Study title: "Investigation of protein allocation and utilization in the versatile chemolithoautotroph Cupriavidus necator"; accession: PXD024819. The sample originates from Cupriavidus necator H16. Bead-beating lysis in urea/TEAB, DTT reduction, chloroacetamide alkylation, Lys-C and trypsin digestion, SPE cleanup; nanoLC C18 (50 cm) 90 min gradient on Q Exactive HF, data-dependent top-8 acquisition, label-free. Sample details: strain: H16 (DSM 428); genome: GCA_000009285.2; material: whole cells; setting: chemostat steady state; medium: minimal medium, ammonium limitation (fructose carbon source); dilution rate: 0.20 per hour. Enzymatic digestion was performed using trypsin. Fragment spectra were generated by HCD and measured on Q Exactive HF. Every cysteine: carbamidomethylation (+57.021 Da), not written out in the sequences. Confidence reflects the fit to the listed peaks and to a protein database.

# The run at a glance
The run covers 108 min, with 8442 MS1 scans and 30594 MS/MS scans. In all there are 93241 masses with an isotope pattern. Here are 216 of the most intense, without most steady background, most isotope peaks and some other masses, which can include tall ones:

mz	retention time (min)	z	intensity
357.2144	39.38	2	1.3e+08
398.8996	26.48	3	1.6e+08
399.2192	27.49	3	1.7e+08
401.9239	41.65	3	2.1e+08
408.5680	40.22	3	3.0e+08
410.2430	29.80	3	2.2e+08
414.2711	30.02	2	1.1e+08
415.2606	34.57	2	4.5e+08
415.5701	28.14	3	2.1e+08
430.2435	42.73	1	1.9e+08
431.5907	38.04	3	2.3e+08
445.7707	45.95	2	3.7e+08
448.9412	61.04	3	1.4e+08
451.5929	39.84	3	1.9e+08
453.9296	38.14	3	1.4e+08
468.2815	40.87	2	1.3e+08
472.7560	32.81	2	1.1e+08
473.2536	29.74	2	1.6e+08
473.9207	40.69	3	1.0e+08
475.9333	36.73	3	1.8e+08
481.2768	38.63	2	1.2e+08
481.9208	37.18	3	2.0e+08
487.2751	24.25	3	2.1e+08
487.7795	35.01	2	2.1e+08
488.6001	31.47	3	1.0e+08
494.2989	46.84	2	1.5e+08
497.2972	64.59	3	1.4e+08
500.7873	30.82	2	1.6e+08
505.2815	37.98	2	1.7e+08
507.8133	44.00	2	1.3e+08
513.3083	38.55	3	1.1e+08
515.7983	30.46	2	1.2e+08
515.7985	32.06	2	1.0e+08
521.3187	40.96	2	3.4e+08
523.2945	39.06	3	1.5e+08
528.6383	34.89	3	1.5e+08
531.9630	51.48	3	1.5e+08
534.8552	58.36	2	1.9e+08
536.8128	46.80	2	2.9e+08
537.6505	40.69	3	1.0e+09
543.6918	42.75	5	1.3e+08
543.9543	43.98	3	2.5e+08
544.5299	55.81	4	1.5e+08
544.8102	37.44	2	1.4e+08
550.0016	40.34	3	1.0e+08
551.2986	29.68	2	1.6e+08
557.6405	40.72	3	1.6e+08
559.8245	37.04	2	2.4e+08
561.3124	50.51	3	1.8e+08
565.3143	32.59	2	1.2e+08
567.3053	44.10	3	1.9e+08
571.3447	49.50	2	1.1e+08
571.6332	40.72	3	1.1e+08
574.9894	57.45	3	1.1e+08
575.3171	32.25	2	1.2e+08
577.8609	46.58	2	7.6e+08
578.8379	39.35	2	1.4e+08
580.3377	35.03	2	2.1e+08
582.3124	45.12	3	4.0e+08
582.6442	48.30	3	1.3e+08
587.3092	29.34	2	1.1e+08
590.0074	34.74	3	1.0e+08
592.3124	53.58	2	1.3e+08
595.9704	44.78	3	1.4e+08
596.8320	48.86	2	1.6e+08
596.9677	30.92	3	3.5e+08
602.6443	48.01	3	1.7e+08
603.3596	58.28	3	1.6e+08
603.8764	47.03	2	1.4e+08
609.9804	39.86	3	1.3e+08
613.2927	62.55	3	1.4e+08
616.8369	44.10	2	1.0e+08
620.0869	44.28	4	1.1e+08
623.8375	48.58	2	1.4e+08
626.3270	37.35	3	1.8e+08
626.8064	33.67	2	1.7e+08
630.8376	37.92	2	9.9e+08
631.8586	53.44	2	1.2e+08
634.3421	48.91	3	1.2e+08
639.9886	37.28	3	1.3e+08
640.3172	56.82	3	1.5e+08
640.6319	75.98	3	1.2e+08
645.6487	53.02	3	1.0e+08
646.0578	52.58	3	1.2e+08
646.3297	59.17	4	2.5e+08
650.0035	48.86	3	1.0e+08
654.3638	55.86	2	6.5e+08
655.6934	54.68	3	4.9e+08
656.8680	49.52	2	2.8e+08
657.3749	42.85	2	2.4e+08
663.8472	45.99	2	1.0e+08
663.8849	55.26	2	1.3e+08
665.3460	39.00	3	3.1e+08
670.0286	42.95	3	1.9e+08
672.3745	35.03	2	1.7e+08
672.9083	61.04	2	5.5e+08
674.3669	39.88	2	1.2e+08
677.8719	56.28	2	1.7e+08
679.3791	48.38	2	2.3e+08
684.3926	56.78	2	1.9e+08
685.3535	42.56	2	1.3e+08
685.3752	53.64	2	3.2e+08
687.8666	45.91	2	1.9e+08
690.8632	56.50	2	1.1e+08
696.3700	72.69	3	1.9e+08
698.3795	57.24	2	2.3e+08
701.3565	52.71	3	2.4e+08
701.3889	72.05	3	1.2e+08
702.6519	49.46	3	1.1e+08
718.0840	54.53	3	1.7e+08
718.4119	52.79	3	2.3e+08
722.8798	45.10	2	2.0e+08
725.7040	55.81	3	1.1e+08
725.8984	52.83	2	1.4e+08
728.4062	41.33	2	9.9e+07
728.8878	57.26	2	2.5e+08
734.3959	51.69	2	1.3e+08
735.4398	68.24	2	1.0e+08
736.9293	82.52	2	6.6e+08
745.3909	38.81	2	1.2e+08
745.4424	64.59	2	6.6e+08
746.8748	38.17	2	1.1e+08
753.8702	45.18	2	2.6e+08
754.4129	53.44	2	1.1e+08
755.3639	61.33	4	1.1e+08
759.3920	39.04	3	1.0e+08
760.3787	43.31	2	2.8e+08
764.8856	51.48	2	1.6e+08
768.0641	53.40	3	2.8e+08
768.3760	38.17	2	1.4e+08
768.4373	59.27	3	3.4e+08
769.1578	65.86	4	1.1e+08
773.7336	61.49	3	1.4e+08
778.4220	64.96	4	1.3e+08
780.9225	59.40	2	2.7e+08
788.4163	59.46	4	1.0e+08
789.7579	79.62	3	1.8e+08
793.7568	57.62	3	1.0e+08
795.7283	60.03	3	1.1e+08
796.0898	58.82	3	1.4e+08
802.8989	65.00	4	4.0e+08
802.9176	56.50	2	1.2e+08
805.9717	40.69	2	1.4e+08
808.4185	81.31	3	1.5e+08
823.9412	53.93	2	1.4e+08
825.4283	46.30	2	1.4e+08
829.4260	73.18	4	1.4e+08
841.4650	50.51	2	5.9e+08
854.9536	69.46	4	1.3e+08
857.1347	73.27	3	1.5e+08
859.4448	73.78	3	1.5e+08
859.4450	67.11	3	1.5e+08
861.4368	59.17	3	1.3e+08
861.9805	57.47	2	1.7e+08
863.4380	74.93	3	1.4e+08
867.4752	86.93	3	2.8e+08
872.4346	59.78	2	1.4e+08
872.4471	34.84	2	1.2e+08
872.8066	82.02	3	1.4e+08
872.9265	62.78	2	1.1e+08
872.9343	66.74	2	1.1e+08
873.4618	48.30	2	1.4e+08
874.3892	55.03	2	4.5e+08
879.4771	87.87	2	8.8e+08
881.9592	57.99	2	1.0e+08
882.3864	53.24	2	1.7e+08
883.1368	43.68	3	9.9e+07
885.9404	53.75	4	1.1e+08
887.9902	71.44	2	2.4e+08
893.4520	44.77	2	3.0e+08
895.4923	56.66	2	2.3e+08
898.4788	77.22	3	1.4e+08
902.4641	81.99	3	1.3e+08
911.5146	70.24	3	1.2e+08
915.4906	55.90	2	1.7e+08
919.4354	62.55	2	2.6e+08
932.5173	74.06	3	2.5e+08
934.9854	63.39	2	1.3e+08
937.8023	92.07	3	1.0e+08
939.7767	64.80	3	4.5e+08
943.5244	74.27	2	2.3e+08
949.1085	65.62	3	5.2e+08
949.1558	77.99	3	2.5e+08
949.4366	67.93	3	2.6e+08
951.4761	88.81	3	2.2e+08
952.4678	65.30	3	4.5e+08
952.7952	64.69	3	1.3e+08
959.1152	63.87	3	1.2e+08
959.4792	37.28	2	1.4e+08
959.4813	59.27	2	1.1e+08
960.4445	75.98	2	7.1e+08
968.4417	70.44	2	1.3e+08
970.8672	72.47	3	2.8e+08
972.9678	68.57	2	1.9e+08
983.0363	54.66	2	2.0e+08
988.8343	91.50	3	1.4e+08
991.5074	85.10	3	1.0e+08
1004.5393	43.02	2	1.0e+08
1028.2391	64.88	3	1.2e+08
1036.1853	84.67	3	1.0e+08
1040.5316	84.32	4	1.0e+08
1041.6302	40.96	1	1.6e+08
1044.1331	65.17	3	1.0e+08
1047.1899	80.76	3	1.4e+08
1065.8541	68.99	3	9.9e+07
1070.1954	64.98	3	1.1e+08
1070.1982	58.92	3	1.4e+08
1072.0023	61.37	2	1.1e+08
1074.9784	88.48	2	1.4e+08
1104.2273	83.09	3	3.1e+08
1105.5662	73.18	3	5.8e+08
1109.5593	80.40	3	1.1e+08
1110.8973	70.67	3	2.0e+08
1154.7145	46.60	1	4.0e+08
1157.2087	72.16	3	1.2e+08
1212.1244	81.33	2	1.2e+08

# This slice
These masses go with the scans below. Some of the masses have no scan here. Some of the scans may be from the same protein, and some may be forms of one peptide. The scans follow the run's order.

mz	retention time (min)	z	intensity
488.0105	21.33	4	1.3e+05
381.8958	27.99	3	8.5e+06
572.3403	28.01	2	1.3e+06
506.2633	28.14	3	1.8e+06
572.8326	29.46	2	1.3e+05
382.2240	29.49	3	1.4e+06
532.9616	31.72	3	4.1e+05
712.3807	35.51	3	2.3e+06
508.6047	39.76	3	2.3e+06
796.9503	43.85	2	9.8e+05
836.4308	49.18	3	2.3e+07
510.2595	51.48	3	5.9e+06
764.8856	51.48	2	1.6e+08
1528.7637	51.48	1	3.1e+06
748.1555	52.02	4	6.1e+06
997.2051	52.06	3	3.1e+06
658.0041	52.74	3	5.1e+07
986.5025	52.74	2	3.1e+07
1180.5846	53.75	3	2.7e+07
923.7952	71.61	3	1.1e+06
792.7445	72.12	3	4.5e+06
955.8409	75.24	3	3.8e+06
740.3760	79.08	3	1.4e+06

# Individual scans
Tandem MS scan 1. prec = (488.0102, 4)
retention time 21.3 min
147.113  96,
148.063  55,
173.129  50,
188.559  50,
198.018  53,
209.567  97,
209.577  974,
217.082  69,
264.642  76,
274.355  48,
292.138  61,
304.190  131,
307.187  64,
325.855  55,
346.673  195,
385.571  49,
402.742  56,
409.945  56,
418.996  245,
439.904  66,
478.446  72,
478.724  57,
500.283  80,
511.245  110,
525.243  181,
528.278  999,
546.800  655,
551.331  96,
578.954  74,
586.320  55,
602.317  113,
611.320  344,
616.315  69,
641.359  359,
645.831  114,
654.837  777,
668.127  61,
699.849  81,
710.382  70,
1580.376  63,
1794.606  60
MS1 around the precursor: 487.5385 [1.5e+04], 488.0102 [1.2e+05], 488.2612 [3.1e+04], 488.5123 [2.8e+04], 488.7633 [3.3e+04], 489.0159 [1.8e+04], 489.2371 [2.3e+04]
Peak identities: 147.113 = y1 +K, 551.331 = y5, 546.800 = y10^2+, 611.320 = y11^2+ +E, 654.837 = y12^2+ +S, 528.278 = b4, 264.642 = b4^2+, 641.359 = b5 +I, 699.849 = b12^2+, 602.317 = y11-H2O^2+, 645.831 = y12-H2O^2+, 710.382 = b6-H2O, 500.283 = a4, 217.082 = internal SE, 292.138 = internal GPH
Candidates, best first:
#1 LREEISEAQRADGPHLK - highly likely

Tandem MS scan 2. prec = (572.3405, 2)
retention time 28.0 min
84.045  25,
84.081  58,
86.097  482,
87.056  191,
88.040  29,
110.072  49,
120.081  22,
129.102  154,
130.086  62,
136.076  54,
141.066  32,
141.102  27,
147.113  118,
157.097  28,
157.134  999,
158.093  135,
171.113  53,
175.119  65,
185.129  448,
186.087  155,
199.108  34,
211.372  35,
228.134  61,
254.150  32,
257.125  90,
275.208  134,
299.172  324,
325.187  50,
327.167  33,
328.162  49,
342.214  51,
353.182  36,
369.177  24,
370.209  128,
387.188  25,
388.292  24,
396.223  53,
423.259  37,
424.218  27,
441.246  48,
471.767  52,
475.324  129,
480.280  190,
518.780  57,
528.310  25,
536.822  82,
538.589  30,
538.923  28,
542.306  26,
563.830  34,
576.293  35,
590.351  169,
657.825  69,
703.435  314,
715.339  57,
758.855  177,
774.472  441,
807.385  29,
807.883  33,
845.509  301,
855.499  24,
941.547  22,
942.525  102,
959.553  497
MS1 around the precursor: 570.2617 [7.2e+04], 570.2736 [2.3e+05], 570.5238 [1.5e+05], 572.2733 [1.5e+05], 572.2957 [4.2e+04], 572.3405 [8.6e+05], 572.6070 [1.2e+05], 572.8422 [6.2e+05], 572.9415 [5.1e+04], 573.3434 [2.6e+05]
Peak identities: 147.113 = y1 +K, 275.208 = y2 +K, 388.292 = y3 +I, 475.324 = y4 +S, 590.351 = y5 +D, 703.435 = y6 +L, 774.472 = y7 +A, 845.509 = y8 +A, 423.259 = y8^2+, 959.553 = y9 +N, 480.280 = y9^2+, 536.822 = y10^2+ +L, 185.129 = b2 +AL, 299.172 = b3 +N, 370.209 = b4 +A, 441.246 = b5 +A, 129.102 = y1-H2O, 130.086 = y1-NH3, 941.547 = y9-H2O, 942.525 = y9-NH3, 471.767 = y9-NH3^2+, 528.310 = y10-NH3^2+, 353.182 = b4-NH3, 424.218 = b5-NH3, 157.134 = a2, 342.214 = a4, 563.830 = prec-NH3^2+, 158.093 = internal NA-CO, 186.087 = internal NA, 228.134 = internal LN, 257.125 = internal NAA, 387.188 = internal ALDS, 84.081 = Imm-K-NH3, 86.097 = Imm-L/I, 87.056 = Imm-N, 88.040 = Imm-D
Candidates, best first:
#1 ALNAALDSIKK - almost certain

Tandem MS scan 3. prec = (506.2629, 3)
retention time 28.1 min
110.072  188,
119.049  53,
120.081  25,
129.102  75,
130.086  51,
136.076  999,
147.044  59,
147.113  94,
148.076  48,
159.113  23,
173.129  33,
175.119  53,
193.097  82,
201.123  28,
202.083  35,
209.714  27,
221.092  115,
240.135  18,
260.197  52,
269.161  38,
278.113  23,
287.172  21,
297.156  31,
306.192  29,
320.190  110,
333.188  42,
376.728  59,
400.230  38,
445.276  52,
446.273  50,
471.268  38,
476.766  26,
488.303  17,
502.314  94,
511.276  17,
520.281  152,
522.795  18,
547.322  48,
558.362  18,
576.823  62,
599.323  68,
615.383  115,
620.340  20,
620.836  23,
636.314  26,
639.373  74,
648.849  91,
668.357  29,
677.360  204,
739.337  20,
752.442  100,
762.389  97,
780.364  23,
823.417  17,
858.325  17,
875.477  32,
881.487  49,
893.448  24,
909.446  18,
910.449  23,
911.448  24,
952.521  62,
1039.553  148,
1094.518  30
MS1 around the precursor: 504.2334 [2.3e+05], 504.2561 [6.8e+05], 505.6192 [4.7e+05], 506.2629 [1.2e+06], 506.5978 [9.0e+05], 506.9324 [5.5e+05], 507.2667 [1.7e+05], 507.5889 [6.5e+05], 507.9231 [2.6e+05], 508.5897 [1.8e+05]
Peak identities: 147.113 = y1 +K, 260.197 = y2 +L, 445.276 = y4 +GQ, 558.362 = y5 +I, 615.383 = y6 +G, 752.442 = y7 +H, 376.728 = y7^2+, 881.487 = y8 +E, 952.521 = y9 +A, 476.766 = y9^2+, 1039.553 = y10 +S, 520.281 = y10^2+, 576.823 = y11^2+ +I, 620.340 = y12^2+ +S, 648.849 = y13^2+ +G, 677.360 = y14^2+ +G, 221.092 = b2 +YG, 278.113 = b3 +G, 129.102 = y1-H2O, 130.086 = y1-NH3, 511.276 = y10-H2O^2+, 668.357 = y14-H2O^2+, 193.097 = a2, 173.129 = internal SI-CO, 201.123 = internal SI, 202.083 = internal GGS, 110.072 = Imm-H, 136.076 = Imm-Y, 620.836 = y12^2+ isotope
Candidates, best first:
#1 YGGSISAEHGIGQLK - almost certain

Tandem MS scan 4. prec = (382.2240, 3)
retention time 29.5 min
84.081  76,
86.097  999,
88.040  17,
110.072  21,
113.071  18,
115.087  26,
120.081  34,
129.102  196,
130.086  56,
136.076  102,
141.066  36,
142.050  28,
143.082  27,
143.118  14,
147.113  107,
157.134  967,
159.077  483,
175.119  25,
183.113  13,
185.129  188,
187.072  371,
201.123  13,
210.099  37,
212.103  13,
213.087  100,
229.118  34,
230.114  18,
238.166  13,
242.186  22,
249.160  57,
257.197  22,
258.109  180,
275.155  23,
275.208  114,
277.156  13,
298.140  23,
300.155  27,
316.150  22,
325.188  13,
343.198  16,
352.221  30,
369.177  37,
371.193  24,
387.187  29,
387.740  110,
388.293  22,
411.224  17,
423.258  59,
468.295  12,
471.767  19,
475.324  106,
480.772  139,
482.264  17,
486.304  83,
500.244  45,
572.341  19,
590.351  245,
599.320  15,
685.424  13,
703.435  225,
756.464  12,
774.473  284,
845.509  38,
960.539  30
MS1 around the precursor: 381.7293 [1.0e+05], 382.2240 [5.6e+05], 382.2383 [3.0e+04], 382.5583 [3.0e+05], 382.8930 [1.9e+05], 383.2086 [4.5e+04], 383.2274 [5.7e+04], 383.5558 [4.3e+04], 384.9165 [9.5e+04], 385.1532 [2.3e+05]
Against scan 2, this peptide measures about 0.98 Da heavier. The peaks in common include scan 2's y2, y3, y4, y5, y6, y7, y8 and y8^2+. Moved by the same mass, divided by the ion's charge: that scan's b3 to 300.155, b4 to 371.193, y9 to 960.539, y9^2+ to 480.772.
Peak identities: 147.113 = y1 +K, 275.208 = y2 +K, 388.293 = y3 +I, 475.324 = y4 +S, 238.166 = y4^2+, 590.351 = y5 +D, 703.435 = y6 +L, 352.221 = y6^2+, 774.473 = y7 +A, 387.740 = y7^2+, 845.509 = y8 +A, 423.258 = y8^2+, 960.539 = y9 +N[Deamidated], 480.772 = y9^2+, 185.129 = b2 +AL, 300.155 = b3 +N[Deamidated], 371.193 = b4 +A, 129.102 = y1-H2O, 130.086 = y1-NH3, 257.197 = y2-H2O, 572.341 = y5-H2O, 685.424 = y6-H2O, 756.464 = y7-H2O, 471.767 = y9-H2O^2+, 157.134 = a2, 343.198 = a4, 115.087 = internal AA-CO, 143.082 = internal AA, 159.077 = internal N[Deamidated]A-CO, 183.113 = internal SI-H2O, 187.072 = internal N[Deamidated]A, 201.123 = internal SI, 229.118 = internal LN[Deamidated], 242.186 = internal IK, 258.109 = internal N[Deamidated]AA, 298.140 = internal LDS-H2O, 316.150 = internal LDS, 387.187 = internal ALDS, 84.081 = Imm-K-NH3, 86.097 = Imm-L/I, 88.040 = Imm-D
Candidates, best first:
#1 ALN[Deamidated]AALDSIKK - almost certain

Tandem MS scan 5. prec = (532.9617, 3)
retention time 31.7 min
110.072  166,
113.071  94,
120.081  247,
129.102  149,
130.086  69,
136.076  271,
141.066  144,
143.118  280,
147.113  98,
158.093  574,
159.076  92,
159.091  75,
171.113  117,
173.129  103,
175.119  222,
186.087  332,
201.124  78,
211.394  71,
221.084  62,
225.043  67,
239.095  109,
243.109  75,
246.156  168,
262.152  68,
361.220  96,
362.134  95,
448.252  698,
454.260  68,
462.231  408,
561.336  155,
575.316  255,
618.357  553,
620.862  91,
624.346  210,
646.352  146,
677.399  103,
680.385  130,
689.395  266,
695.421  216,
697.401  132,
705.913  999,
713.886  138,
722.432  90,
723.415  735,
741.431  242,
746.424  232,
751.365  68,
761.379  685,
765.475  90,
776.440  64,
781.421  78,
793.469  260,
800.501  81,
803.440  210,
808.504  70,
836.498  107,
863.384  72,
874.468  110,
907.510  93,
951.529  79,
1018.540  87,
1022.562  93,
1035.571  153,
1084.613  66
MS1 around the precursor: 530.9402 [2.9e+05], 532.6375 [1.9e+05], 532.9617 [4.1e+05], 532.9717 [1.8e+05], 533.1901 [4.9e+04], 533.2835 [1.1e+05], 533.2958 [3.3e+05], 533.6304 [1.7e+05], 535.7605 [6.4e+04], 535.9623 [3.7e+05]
Peak identities: 175.119 = y1 +R, 246.156 = y2 +A, 462.231 = y4 +SE, 575.316 = y5 +I, 646.352 = y6 +A, 761.379 = y7 +N[Deamidated], 874.468 = y8 +I, 713.886 = y13^2+, 171.113 = b2 +AV, 624.346 = b6, 723.415 = b7 +V, 836.498 = b8 +I, 951.529 = b9 +N[Deamidated], 1022.562 = b10 +A, 158.093 = y1-NH3, 143.118 = a2, 695.421 = a7, 808.504 = a8
Candidates, best first:
#1 AVERPAVIN[Deamidated]AISEAR - almost certain

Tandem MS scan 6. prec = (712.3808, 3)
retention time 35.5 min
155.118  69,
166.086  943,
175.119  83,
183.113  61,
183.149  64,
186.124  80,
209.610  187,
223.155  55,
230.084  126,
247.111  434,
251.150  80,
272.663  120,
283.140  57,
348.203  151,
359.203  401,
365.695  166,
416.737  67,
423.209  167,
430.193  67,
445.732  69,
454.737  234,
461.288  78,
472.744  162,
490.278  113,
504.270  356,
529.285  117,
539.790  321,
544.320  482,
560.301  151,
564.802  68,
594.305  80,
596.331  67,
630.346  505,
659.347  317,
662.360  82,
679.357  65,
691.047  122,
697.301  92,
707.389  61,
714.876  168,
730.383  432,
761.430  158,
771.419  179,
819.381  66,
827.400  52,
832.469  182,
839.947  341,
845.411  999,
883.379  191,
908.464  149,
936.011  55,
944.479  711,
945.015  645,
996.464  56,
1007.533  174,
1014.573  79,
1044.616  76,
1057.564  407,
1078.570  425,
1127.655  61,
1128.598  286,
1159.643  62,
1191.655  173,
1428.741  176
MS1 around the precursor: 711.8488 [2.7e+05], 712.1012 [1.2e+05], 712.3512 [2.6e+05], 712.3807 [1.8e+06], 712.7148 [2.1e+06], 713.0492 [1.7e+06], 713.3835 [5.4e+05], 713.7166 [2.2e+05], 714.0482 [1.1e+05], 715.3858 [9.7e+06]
Peak identities: 175.119 = y1 +R, 359.203 = y3 +PS, 544.320 = y5 +GK, 272.663 = y5^2+, 247.111 = b2 +VM[Oxidation], 594.305 = b5 +PLH, 707.389 = b6 +I, 908.464 = b8 +SN, 454.737 = b8^2+, 1007.533 = b9 +V, 504.270 = b9^2+, 1078.570 = b10 +A, 539.790 = b10^2+, 1191.655 = b11 +L, 596.331 = b11^2+, 827.400 = y8-NH3, 662.360 = y13-NH3^2+, 936.011 = y18-NH3^2+, 183.113 = b2-CH4SO, 445.732 = b8-H2O^2+, 1014.573 = b10-CH4SO, 1127.655 = b11-CH4SO, 730.383 = b14-NH3^2+, 348.203 = internal PLH, 461.288 = internal PLHI
Candidates, best first:
#1 VM[Oxidation]PLHISNVALVDANGKPSR picked at isotope +1 - more likely than not
Apparently also in the isolation window: ATQEIWGSMM[Oxidation]QK/2 at m/z 713.33, with 430.193 = b4, 697.301 = y6, 883.379 = y7, 996.464 = y8

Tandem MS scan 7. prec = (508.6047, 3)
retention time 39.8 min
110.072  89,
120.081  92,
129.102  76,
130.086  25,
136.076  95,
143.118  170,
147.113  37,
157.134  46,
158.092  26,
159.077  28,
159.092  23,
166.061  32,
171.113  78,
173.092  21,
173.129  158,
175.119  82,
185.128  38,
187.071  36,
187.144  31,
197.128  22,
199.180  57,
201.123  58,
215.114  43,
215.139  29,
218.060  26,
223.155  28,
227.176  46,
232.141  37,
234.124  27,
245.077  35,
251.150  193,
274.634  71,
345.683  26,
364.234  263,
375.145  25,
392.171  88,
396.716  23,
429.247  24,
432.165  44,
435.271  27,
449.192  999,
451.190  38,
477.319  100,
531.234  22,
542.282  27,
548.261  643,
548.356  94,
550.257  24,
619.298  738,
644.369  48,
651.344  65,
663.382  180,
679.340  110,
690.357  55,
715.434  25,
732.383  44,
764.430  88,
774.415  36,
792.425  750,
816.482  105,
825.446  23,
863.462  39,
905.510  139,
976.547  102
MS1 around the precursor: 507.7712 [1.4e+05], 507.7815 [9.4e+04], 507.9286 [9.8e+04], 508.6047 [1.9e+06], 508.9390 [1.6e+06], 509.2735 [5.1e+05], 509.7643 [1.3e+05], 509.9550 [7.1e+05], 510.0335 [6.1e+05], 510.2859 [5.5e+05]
Peak identities: 175.119 = y1 +R, 232.141 = y2 +G, 392.171 = y3 +C, 449.192 = y4 +G, 548.261 = y5 +V, 274.634 = y5^2+, 619.298 = y6 +A, 732.383 = y7 +I, 251.150 = b2 +IH, 364.234 = b3 +L, 477.319 = b4 +I, 548.356 = b5 +A, 663.382 = b6 +D, 792.425 = b7 +E, 396.716 = b7^2+, 905.510 = b8 +I, 976.547 = b9 +A, 158.092 = y1-NH3, 215.114 = y2-NH3, 375.145 = y3-NH3, 432.165 = y4-NH3, 531.234 = y5-NH3, 774.415 = b7-H2O, 223.155 = a2, 764.430 = a7, 143.118 = internal AV-CO, 157.134 = internal IA-CO, 159.077 = internal AD-CO, 171.113 = internal AV, 185.128 = internal IA, 187.071 = internal AD, 199.180 = internal LI-CO, 218.060 = internal GC, 227.176 = internal LI, 245.077 = internal DE, 435.271 = internal HLIA, 110.072 = Imm-H
Candidates, best first:
#1 IHLIADEIAVGCGR - almost certain

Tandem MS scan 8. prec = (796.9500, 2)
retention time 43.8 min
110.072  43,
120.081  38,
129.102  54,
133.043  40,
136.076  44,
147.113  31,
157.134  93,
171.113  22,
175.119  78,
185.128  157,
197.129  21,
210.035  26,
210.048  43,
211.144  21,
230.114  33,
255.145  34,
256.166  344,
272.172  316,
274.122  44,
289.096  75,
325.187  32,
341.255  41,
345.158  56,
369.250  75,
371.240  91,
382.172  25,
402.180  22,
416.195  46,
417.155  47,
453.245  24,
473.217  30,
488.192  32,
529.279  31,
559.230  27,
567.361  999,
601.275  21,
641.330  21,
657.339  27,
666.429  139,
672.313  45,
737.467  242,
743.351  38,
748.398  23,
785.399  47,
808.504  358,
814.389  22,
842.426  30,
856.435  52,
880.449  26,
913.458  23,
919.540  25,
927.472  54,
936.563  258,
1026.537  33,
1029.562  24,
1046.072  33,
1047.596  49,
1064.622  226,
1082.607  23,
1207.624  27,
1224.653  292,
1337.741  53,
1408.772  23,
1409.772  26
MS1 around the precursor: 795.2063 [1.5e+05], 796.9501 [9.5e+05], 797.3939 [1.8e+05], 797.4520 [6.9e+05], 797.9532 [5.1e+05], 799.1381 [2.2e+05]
Peak identities: 175.119 = y1 +R, 272.172 = y2 +P, 371.240 = y3 +V, 567.361 = y5 +PV, 666.429 = y6 +V, 737.467 = y7 +A, 808.504 = y8 +A, 936.563 = y9 +Q, 1064.622 = y10 +Q, 1224.653 = y11 +C, 1337.741 = y12 +L, 1408.772 = y13 +A, 185.128 = b2 +AL, 256.166 = b3 +A, 369.250 = b4 +L, 529.279 = b5 +C, 657.339 = b6 +Q, 785.399 = b7 +Q, 856.435 = b8 +A, 927.472 = b9 +A, 1026.537 = b10 +V, 255.145 = y2-NH3, 919.540 = y9-NH3, 1047.596 = y10-NH3, 1207.624 = y11-NH3, 157.134 = a2, 341.255 = a4, 171.113 = internal AV, 197.129 = internal VP, 274.122 = internal LC, 289.096 = internal CQ, 345.158 = internal ALC, 402.180 = internal LCQ, 417.155 = internal CQQ, 473.217 = internal ALCQ, 488.192 = internal CQQA, 133.043 = Imm-C(cam), 1409.772 = y13 isotope
Candidates, best first:
#1 ALALCQQAAVPVVPR - almost certain

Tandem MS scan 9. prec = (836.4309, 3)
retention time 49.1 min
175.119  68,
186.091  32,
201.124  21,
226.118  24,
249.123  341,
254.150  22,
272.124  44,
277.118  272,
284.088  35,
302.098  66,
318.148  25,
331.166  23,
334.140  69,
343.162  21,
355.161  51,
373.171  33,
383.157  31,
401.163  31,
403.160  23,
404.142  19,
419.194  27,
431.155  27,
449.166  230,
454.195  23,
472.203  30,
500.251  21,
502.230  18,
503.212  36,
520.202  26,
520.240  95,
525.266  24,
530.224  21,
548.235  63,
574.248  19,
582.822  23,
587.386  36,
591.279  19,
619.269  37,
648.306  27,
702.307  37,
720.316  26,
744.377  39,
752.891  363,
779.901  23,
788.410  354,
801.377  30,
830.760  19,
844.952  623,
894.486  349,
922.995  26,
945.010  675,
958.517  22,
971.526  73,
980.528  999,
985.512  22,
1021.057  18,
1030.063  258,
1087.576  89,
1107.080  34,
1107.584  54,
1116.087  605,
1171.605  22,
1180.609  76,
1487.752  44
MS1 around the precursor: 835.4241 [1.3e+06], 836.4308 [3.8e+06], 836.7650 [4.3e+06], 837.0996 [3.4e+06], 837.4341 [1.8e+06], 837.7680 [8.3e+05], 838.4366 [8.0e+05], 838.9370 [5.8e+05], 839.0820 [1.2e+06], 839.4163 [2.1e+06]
Peak identities: 175.119 = y1 +R, 587.386 = y5, 582.822 = y9^2+, 752.891 = y13^2+, 788.410 = y14^2+ +A, 844.952 = y15^2+ +L, 894.486 = y16^2+ +V, 945.010 = y17^2+ +T, 980.528 = y18^2+ +A, 1030.063 = y19^2+ +V, 1087.576 = y20^2+ +D, 1116.087 = y21^2+ +G, 1180.609 = y22^2+ +E, 277.118 = b2 +FE, 334.140 = b3 +G, 449.166 = b4 +D, 548.235 = b5 +V, 619.269 = b6 +A, 720.316 = b7 +T, 1487.752 = y13-NH3, 744.377 = y13-NH3^2+, 779.901 = y14-NH3^2+, 971.526 = y18-H2O^2+, 1021.057 = y19-H2O^2+, 1107.080 = y21-H2O^2+, 1171.605 = y22-H2O^2+, 431.155 = b4-H2O, 530.224 = b5-H2O, 702.307 = b7-H2O, 801.377 = b8-H2O, 249.123 = a2, 520.240 = a5, 591.279 = a6, 830.760 = prec-NH3^3+, 201.124 = internal TV, 226.118 = internal APG, 272.124 = internal GDV, 284.088 = internal EGD-H2O, 302.098 = internal EGD, 343.162 = internal GDVA, 1107.584 = y21-H2O^2+ isotope
Candidates, best first:
#1 FEGDVATVLAPGGEREYEVITVR - almost certain

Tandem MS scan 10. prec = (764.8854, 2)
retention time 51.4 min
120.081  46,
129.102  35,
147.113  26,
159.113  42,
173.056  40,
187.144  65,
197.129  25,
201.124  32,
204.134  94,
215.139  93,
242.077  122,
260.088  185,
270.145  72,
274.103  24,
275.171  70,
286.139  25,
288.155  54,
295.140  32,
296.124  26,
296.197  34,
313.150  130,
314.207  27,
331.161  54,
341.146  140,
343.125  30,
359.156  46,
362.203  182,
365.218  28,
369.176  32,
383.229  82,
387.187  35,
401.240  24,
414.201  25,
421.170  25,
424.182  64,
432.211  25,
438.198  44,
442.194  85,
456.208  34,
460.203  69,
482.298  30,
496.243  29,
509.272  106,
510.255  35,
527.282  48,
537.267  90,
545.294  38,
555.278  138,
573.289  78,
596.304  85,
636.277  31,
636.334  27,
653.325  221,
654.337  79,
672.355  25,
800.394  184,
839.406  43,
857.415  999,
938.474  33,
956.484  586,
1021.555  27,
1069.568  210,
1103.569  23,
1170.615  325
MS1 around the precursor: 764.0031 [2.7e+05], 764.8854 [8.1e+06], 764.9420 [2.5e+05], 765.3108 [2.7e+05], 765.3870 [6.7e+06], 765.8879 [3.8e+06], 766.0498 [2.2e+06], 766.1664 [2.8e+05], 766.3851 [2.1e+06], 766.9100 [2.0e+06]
Peak identities: 147.113 = y1 +K, 204.134 = y2 +G, 275.171 = y3 +A, 362.203 = y4 +S, 509.272 = y5 +F, 596.304 = y6 +S, 653.325 = y7 +G, 800.394 = y8 +F, 857.415 = y9 +G, 956.484 = y10 +V, 1069.568 = y11 +L, 1170.615 = y12 +T, 173.056 = b2 +GD, 260.088 = b3 +S, 359.156 = b4 +V, 460.203 = b5 +T, 573.289 = b6 +L, 672.355 = b7 +V, 129.102 = y1-H2O, 839.406 = y9-H2O, 938.474 = y10-H2O, 242.077 = b3-H2O, 341.146 = b4-H2O, 442.194 = b5-H2O, 555.278 = b6-H2O, 331.161 = a4, 432.211 = a5, 545.294 = a6, 187.144 = internal TL-CO, 197.129 = internal TL-H2O, 201.124 = internal VT, 215.139 = internal TL, 270.145 = internal SVT-H2O, 288.155 = internal SVT, 296.197 = internal VTL-H2O, 314.207 = internal VTL, 401.240 = internal SVTL, 120.081 = Imm-F
Candidates, best first:
#1 GDSVTLVGFGSFSAGK - almost certain

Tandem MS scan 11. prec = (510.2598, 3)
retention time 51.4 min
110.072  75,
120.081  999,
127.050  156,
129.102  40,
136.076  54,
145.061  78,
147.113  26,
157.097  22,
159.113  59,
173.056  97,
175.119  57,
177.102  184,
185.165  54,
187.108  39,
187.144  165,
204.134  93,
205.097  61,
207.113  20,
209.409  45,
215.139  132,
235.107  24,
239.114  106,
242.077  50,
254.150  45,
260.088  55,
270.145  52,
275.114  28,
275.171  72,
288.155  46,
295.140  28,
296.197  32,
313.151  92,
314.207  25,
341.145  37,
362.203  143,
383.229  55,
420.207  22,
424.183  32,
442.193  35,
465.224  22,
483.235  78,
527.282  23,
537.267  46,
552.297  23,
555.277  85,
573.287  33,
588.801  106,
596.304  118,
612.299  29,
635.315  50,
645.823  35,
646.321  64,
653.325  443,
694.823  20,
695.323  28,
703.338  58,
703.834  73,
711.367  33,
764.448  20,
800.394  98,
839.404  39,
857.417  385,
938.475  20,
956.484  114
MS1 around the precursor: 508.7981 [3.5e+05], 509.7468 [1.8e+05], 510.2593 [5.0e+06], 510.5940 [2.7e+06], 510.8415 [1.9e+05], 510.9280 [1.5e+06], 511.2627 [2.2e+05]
The same neutral mass as scan 10, in a different charge state and at about the same time. The peaks in common include scan 10's y2, y3, y4, y6, y7, y8, y9 and y10.
Peak identities: 147.113 = y1 +K, 204.134 = y2 +G, 275.171 = y3 +A, 362.203 = y4 +S, 596.304 = y6 +SF, 653.325 = y7 +G, 800.394 = y8 +F, 857.417 = y9 +G, 956.484 = y10 +V, 173.056 = b2 +GD, 260.088 = b3 +S, 573.287 = b6 +VTL, 129.102 = y1-H2O, 187.108 = y2-NH3, 635.315 = y7-H2O, 839.404 = y9-H2O, 420.207 = y9-H2O^2+, 938.475 = y10-H2O, 242.077 = b3-H2O, 341.145 = b4-H2O, 442.193 = b5-H2O, 555.277 = b6-H2O, 711.367 = b8-H2O, 145.061 = a2, 157.097 = internal VG, 177.102 = internal GF-CO, 187.144 = internal TL-CO, 205.097 = internal GF, 207.113 = internal SF-CO, 215.139 = internal TL, 235.107 = internal SF, 270.145 = internal SVT-H2O, 288.155 = internal SVT, 296.197 = internal VTL-H2O, 314.207 = internal VTL, 120.081 = Imm-F
Candidates, best first:
#1 GDSVTLVGFGSFSAGK - almost certain

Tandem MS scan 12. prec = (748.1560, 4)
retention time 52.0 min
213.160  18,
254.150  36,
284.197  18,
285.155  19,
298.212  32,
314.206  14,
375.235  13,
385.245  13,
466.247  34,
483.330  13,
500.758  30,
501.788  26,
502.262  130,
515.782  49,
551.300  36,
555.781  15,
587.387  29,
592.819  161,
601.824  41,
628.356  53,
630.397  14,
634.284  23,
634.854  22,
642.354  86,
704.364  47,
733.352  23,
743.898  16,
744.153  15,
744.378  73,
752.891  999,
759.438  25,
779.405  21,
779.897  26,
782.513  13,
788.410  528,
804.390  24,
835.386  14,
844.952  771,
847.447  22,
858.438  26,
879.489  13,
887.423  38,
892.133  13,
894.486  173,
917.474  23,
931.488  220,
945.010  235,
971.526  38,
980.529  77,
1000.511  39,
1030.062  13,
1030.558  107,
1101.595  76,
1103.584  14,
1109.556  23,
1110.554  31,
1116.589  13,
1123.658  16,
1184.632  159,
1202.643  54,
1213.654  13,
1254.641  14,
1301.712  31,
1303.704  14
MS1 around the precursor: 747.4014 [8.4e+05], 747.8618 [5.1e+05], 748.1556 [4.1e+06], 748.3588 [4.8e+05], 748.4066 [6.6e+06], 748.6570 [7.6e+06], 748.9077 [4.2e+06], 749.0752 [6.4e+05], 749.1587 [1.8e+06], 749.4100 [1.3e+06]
Compared with scan 9, this peptide measures about 482.32 Da heavier. The peaks in common include scan 9's y5, y13^2+, y14^2+, y15^2+, y16^2+, y17^2+, y18^2+ and y19^2+. Moved by the same mass: scan 9's b2 to 759.438 (b7 here), b4 to 931.488 (b9 here), b5 to 1030.558 (b10 here), b6 to 1101.595 (b11 here), b7 to 1202.643 (b12 here).
Peak identities: 375.235 = y3 +TVR, 587.387 = y5 +VI, 879.489 = y7 +YE, 704.364 = y12^2+, 752.891 = y13^2+ +P, 502.262 = y13^3+, 788.410 = y14^2+ +A, 844.952 = y15^2+ +L, 894.486 = y16^2+ +V, 945.010 = y17^2+ +T, 980.529 = y18^2+ +A, 1030.062 = y19^2+ +V, 298.212 = b3 +ALI, 483.330 = b5 +GK, 630.397 = b6 +F, 759.438 = b7 +E, 931.488 = b9 +GD, 466.247 = b9^2+, 1030.558 = b10 +V, 515.782 = b10^2+, 1101.595 = b11 +A, 551.300 = b11^2+, 1202.643 = b12 +T, 601.824 = b12^2+, 1301.712 = b13 +V, 744.378 = y13-NH3^2+, 779.405 = y14-H2O^2+, 779.897 = y14-NH3^2+, 971.526 = y18-H2O^2+, 1184.632 = b12-H2O, 592.819 = b12-H2O^2+, 642.354 = b13-H2O^2+, 743.898 = prec-NH3^4+, 213.160 = internal VL, 284.197 = internal LIG, 314.206 = internal TVL, 385.245 = internal ATVL, 744.153 = prec-NH3^4+ isotope
Candidates, best first:
#1 ALIGKFEGDVATVLAPGGEREYEVITVR - almost certain

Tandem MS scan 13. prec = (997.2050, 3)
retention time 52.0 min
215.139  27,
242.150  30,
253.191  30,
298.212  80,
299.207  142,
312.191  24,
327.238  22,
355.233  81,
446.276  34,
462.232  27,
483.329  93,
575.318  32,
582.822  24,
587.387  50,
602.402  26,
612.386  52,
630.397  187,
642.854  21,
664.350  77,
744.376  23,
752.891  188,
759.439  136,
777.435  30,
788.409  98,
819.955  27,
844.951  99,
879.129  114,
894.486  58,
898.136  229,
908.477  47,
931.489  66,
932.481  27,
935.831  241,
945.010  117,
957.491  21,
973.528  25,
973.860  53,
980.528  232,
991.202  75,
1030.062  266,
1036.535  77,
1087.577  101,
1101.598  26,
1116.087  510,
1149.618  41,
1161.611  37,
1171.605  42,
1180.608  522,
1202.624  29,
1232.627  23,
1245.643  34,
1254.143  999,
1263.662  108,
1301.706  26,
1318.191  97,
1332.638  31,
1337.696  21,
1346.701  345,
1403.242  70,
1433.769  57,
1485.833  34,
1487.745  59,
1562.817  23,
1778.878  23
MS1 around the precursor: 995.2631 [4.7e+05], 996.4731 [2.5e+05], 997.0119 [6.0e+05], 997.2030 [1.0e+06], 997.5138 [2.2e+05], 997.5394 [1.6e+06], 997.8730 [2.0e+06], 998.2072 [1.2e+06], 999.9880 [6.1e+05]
Same neutral mass as scan 12, at another charge and at about the same time. Shared peaks include scan 12's y5, y13^2+, y14^2+, y15^2+, y16^2+, y17^2+, y18^2+ and y19^2+.
Peak identities: 587.387 = y5, 582.822 = y9^2+, 752.891 = y13^2+, 788.409 = y14^2+ +A, 844.951 = y15^2+ +L, 894.486 = y16^2+ +V, 945.010 = y17^2+ +T, 980.528 = y18^2+ +A, 1030.062 = y19^2+ +V, 1087.577 = y20^2+ +D, 1116.087 = y21^2+ +G, 1180.608 = y22^2+ +E, 1254.143 = y23^2+ +F, 1318.191 = y24^2+ +K, 1346.701 = y25^2+ +G, 898.136 = y25^3+, 1403.242 = y26^2+ +I, 935.831 = y26^3+, 973.528 = y27^3+ +L, 298.212 = b3 +ALI, 355.233 = b4 +G, 483.329 = b5 +K, 630.397 = b6 +F, 759.439 = b7 +E, 931.489 = b9 +GD, 1101.598 = b11 +VA, 1301.706 = b13 +TV, 1485.833 = b15 +LA, 1487.745 = y13-NH3, 744.376 = y13-NH3^2+, 1171.605 = y22-H2O^2+, 1337.696 = y25-H2O^2+, 612.386 = b6-H2O, 327.238 = a4, 602.402 = a6, 991.202 = prec-H2O^3+, 299.207 = internal IGK, 446.276 = internal IGKF, 462.232 = internal GKFE, 973.860 = y27^3+ isotope
Candidates, best first:
#1 ALIGKFEGDVATVLAPGGEREYEVITVR - almost certain
Apparently also in the isolation window: TLSEEGINIQMISTSEIK/2 at m/z 997.01, with 215.139 = b2, 664.350 = y6, 777.435 = y7, 908.477 = y8, 957.491 = b9, 1036.535 = y9, 1149.618 = y10, 1263.662 = y11, 1433.769 = y13, 1562.817 = y14, 1778.878 = y16

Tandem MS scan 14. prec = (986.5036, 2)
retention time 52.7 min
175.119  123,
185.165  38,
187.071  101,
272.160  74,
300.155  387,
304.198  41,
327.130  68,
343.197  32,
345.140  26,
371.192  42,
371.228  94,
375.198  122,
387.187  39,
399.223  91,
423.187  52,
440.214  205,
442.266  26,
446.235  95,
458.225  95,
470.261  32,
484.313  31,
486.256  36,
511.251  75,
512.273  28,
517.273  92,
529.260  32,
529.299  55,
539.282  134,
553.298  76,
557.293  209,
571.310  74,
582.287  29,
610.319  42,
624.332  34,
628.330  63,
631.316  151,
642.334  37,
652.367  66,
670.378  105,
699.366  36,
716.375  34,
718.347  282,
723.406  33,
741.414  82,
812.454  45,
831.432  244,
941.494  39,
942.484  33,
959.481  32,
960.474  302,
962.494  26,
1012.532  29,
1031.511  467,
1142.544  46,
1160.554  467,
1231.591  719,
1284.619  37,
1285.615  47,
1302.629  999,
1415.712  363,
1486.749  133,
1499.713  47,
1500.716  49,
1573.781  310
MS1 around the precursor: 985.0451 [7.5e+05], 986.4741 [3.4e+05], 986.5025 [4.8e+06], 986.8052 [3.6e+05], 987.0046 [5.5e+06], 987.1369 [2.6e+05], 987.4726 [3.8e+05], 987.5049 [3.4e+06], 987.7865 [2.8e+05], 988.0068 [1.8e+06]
Peak identities: 175.119 = y1 +R, 375.198 = y3 +AE, 446.235 = y4 +A, 517.273 = y5 +A, 631.316 = y6 +N, 718.347 = y7 +S, 831.432 = y8 +L, 960.474 = y9 +E, 1031.511 = y10 +A, 1160.554 = y11 +E, 1231.591 = y12 +A, 1302.629 = y13 +A, 1415.712 = y14 +I, 1486.749 = y15 +A, 1573.781 = y16 +S, 187.071 = b2 +GE, 300.155 = b3 +L, 399.223 = b4 +V, 486.256 = b5 +S, 557.293 = b6 +A, 670.378 = b7 +I, 741.414 = b8 +A, 812.454 = b9 +A, 941.494 = b10 +E, 1012.532 = b11 +A, 1142.544 = y11-H2O, 1284.619 = y13-H2O, 539.282 = b6-H2O, 652.367 = b7-H2O, 723.406 = b8-H2O, 272.160 = a3, 371.228 = a4, 529.299 = a6, 343.197 = internal SAIA, 1285.615 = y13-H2O isotope
Candidates, best first:
#1 GELVSAIAAEAELSNAAAER - almost certain

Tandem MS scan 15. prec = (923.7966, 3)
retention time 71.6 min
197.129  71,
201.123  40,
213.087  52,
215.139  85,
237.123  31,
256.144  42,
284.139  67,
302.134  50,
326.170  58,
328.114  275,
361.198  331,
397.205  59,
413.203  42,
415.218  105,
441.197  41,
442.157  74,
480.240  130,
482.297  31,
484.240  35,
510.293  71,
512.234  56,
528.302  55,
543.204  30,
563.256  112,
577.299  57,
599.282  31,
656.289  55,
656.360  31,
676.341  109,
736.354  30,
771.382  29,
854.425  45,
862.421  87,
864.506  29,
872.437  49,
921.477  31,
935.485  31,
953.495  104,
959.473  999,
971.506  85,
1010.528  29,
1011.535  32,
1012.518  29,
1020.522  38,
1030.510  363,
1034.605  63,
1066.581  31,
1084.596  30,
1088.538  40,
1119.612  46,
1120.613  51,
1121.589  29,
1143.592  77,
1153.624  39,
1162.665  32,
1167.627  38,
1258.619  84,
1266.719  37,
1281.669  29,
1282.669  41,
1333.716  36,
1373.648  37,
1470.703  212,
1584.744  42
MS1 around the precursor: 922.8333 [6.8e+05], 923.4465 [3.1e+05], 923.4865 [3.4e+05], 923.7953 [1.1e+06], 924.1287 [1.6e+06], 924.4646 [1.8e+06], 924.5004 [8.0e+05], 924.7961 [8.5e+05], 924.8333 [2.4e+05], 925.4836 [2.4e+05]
Peak identities: 361.198 = y2 +WR, 563.256 = y4 +SD, 676.341 = y5 +L, 862.421 = y6 +W, 959.473 = y7 +P, 480.240 = y7^2+, 1030.510 = y8 +A, 1143.592 = y9 +I, 1258.619 = y10 +D, 1373.648 = y11 +D, 1470.703 = y12 +P, 1584.744 = y13 +N, 215.139 = b2 +LT, 415.218 = b4 +EA, 528.302 = b5 +L, 656.360 = b7 +GA, 771.382 = b8 +D, 872.437 = b9 +T, 971.506 = b10 +V, 1084.596 = b11 +L, 197.129 = b2-H2O, 326.170 = b3-H2O, 397.205 = b4-H2O, 510.293 = b5-H2O, 854.425 = b9-H2O, 953.495 = b10-H2O, 1066.581 = b11-H2O, 1167.627 = b12-H2O, 1281.669 = b13-H2O, 201.123 = internal TV, 213.087 = internal PD, 256.144 = internal PW-CO, 284.139 = internal PW, 302.134 = internal TEA, 328.114 = internal PDD, 441.197 = internal PDDI, 442.157 = internal NPDD, 512.234 = internal PDDIA, 599.282 = internal PWLSD, 1282.669 = b13-H2O isotope
Candidates, best first:
#1 LTEALGADTVLTNPDDIAPWLSDWR - almost certain

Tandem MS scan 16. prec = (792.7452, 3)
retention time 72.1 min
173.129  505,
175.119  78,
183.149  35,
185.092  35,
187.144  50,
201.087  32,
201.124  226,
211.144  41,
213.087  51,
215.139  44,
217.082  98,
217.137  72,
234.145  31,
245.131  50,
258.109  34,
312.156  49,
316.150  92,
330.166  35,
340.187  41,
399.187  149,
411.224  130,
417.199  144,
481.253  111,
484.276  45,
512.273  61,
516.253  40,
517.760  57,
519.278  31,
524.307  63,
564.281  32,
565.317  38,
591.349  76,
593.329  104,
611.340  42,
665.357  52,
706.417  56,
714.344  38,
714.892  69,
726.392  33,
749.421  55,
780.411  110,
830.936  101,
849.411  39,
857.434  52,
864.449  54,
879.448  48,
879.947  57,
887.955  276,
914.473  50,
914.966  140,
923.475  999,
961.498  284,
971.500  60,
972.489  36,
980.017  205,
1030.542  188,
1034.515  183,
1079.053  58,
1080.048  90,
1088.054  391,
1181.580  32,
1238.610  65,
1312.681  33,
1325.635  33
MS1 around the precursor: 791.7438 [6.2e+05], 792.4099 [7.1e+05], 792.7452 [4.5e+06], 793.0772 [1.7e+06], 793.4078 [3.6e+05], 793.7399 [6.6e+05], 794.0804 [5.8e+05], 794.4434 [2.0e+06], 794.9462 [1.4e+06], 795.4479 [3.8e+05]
Peak identities: 175.119 = y1 +R, 565.317 = y10^2+, 665.357 = y12^2+ +AE, 714.892 = y13^2+ +V, 780.411 = y14^2+ +M, 830.936 = y15^2+ +T, 887.955 = y16^2+ +N, 923.475 = y17^2+ +A, 980.017 = y18^2+ +I, 1030.542 = y19^2+ +T, 1088.054 = y20^2+ +D, 201.124 = b2 +SL, 316.150 = b3 +D, 417.199 = b4 +T, 1312.681 = y12-NH3, 879.448 = y16-NH3^2+, 914.473 = y17-H2O^2+, 914.966 = y17-NH3^2+, 971.500 = y18-NH3^2+, 1079.053 = y20-H2O^2+, 399.187 = b4-H2O, 512.273 = b5-H2O, 173.129 = a2, 187.144 = internal TI-CO, 201.087 = internal AE, 215.139 = internal TI, 217.082 = internal DT, 258.109 = internal EAG, 312.156 = internal LDT-H2O, 330.166 = internal LDT, 879.947 = y16-NH3^2+ isotope
Candidates, best first:
#1 SLDTIANTMVAEAGCILGNLRR picked at isotope +1 - almost certain

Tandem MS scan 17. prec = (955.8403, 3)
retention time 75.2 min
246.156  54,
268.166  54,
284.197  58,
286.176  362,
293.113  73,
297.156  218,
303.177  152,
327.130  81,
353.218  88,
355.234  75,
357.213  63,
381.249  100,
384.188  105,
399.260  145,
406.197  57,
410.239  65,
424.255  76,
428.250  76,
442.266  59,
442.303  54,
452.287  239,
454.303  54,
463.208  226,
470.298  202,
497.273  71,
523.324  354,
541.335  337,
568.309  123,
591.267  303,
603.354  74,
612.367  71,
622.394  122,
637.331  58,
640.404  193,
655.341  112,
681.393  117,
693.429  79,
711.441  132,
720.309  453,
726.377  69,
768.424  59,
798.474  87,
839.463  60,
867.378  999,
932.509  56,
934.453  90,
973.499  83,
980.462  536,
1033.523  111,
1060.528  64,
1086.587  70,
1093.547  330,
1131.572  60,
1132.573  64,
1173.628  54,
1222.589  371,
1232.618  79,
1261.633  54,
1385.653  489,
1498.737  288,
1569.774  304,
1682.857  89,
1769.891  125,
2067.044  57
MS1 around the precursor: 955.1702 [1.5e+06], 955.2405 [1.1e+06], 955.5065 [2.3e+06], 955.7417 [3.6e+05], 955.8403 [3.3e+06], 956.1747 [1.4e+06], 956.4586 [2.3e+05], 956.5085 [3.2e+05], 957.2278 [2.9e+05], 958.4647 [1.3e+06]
Peak identities: 246.156 = y2 +AR, 303.177 = y3 +G, 463.208 = y4 +C, 591.267 = y5 +Q, 720.309 = y6 +E, 867.378 = y7 +F, 980.462 = y8 +L, 1093.547 = y9 +L, 1222.589 = y10 +E, 1385.653 = y11 +Y, 1498.737 = y12 +L, 1569.774 = y13 +A, 1682.857 = y14 +L, 1769.891 = y15 +S, 1033.523 = y18^2+ +PAQ, 286.176 = b3 +SVV, 399.260 = b4 +L, 470.298 = b5 +A, 541.335 = b6 +A, 640.404 = b7 +V, 711.441 = b8 +A, 798.474 = b9 +S, 268.166 = b3-H2O, 381.249 = b4-H2O, 452.287 = b5-H2O, 523.324 = b6-H2O, 622.394 = b7-H2O, 693.429 = b8-H2O, 442.303 = a5, 284.197 = internal VLA, 293.113 = internal YE, 297.156 = internal PAQ, 355.234 = internal VLAA, 384.188 = internal SPAQ, 406.197 = internal LYE, 497.273 = internal PAQSL, 568.309 = internal PAQSLA
Candidates, best first:
#1 SVVLAAVASPAQSLALYELLFEQCGAR picked at isotope +2 - almost certain

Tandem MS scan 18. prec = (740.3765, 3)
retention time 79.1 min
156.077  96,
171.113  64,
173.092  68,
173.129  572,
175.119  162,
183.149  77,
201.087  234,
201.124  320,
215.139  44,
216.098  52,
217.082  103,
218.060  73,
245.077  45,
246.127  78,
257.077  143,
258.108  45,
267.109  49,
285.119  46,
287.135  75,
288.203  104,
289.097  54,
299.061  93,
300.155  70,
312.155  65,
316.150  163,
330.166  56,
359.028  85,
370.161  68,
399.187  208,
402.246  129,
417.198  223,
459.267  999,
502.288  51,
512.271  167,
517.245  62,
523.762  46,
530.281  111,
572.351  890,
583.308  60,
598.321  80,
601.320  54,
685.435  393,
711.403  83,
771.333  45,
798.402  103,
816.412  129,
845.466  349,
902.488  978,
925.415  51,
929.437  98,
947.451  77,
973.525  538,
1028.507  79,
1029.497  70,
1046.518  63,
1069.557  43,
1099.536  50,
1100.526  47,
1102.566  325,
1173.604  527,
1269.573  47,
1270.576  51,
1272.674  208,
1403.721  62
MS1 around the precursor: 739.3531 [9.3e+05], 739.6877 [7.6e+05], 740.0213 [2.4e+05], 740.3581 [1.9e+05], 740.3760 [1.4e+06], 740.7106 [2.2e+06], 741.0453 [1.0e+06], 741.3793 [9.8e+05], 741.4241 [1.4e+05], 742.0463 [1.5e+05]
Peak identities: 175.119 = y1 +R, 288.203 = y2 +L, 402.246 = y3 +N, 459.267 = y4 +G, 572.351 = y5 +L, 685.435 = y6 +I, 845.466 = y7 +C, 902.488 = y8 +G, 973.525 = y9 +A, 1102.566 = y10 +E, 1173.604 = y11 +A, 1272.674 = y12 +V, 1403.721 = y13 +M, 201.124 = b2 +SL, 316.150 = b3 +D, 417.198 = b4 +T, 530.281 = b5 +I, 601.320 = b6 +A, 816.412 = b8 +NT, 947.451 = b9 +M, 1046.518 = b10 +V, 399.187 = b4-H2O, 512.271 = b5-H2O, 583.308 = b6-H2O, 798.402 = b8-H2O, 929.437 = b9-H2O, 1028.507 = b10-H2O, 1029.497 = b10-NH3, 1099.536 = b11-H2O, 1100.526 = b11-NH3, 173.129 = a2, 502.288 = a5, 171.113 = internal VA, 173.092 = internal AE-CO, 201.087 = internal AE, 215.139 = internal TI, 216.098 = internal NT, 217.082 = internal DT, 218.060 = internal GC, 258.108 = internal EAG, 287.135 = internal ANT, 289.097 = internal AGC, 300.155 = internal VAE, 312.155 = internal LDT-H2O, 330.166 = internal LDT
Candidates, best first:
#1 SLDTIANTMVAEAGCILGNLR - almost certain

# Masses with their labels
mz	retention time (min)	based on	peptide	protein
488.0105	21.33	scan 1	LREEISEAQRADGPHLK	glcD3
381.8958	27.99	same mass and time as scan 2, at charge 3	ALNAALDSIKK	hupB3
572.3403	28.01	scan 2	ALNAALDSIKK	hupB3
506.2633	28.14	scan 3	YGGSISAEHGIGQLK	glcD3
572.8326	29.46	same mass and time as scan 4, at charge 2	ALN[Deamidated]AALDSIKK	hupB3
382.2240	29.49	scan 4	ALN[Deamidated]AALDSIKK	hupB3
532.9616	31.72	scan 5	AVERPAVIN[Deamidated]AISEAR	greA1
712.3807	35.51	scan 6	VM[Oxidation]PLHISNVALVDANGKPSR picked at isotope +1 (uncertain)	rplX, if the peptide is right
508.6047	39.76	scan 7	IHLIADEIAVGCGR	bioA
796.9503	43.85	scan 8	ALALCQQAAVPVVPR	glcD3
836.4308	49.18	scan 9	FEGDVATVLAPGGEREYEVITVR	greA1
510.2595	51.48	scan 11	GDSVTLVGFGSFSAGK	hupB3
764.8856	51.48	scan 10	GDSVTLVGFGSFSAGK	hupB3
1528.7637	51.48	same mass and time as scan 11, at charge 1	GDSVTLVGFGSFSAGK	hupB3
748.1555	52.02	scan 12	ALIGKFEGDVATVLAPGGEREYEVITVR	greA1
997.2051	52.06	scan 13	ALIGKFEGDVATVLAPGGEREYEVITVR	greA1
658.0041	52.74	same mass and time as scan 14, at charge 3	GELVSAIAAEAELSNAAAER	hupB3
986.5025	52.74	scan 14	GELVSAIAAEAELSNAAAER	hupB3
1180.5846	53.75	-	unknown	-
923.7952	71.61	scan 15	LTEALGADTVLTNPDDIAPWLSDWR	glcD3
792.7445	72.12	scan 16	SLDTIANTMVAEAGCILGNLRR picked at isotope +1	glcD3
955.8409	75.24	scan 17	SVVLAAVASPAQSLALYELLFEQCGAR picked at isotope +2	glcD3
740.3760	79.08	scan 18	SLDTIANTMVAEAGCILGNLR	glcD3

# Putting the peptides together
- Scans 1, 3, 8, 15, 16, 17 and 18: 7 peptides of FAD-binding oxidoreductase (glcD3, Q0KBU8). These scans cover residues 10-34, 56-70, 101-122, 223-249, 331-347 and 421-435 of its 470 residues.
- Scans 2, 4, 10, 11 and 14: 3 peptides of DNA-binding protein HU family (hupB3, Q0K1U9). These scans cover residues 4-34 and 39-54 of its 93 residues.
- Scans 5, 9, 12 and 13: 3 peptides of Transcription elongation factor GreA (greA1, Q0K8Y1). These scans cover residues 23-37 and 129-156 of its 158 residues.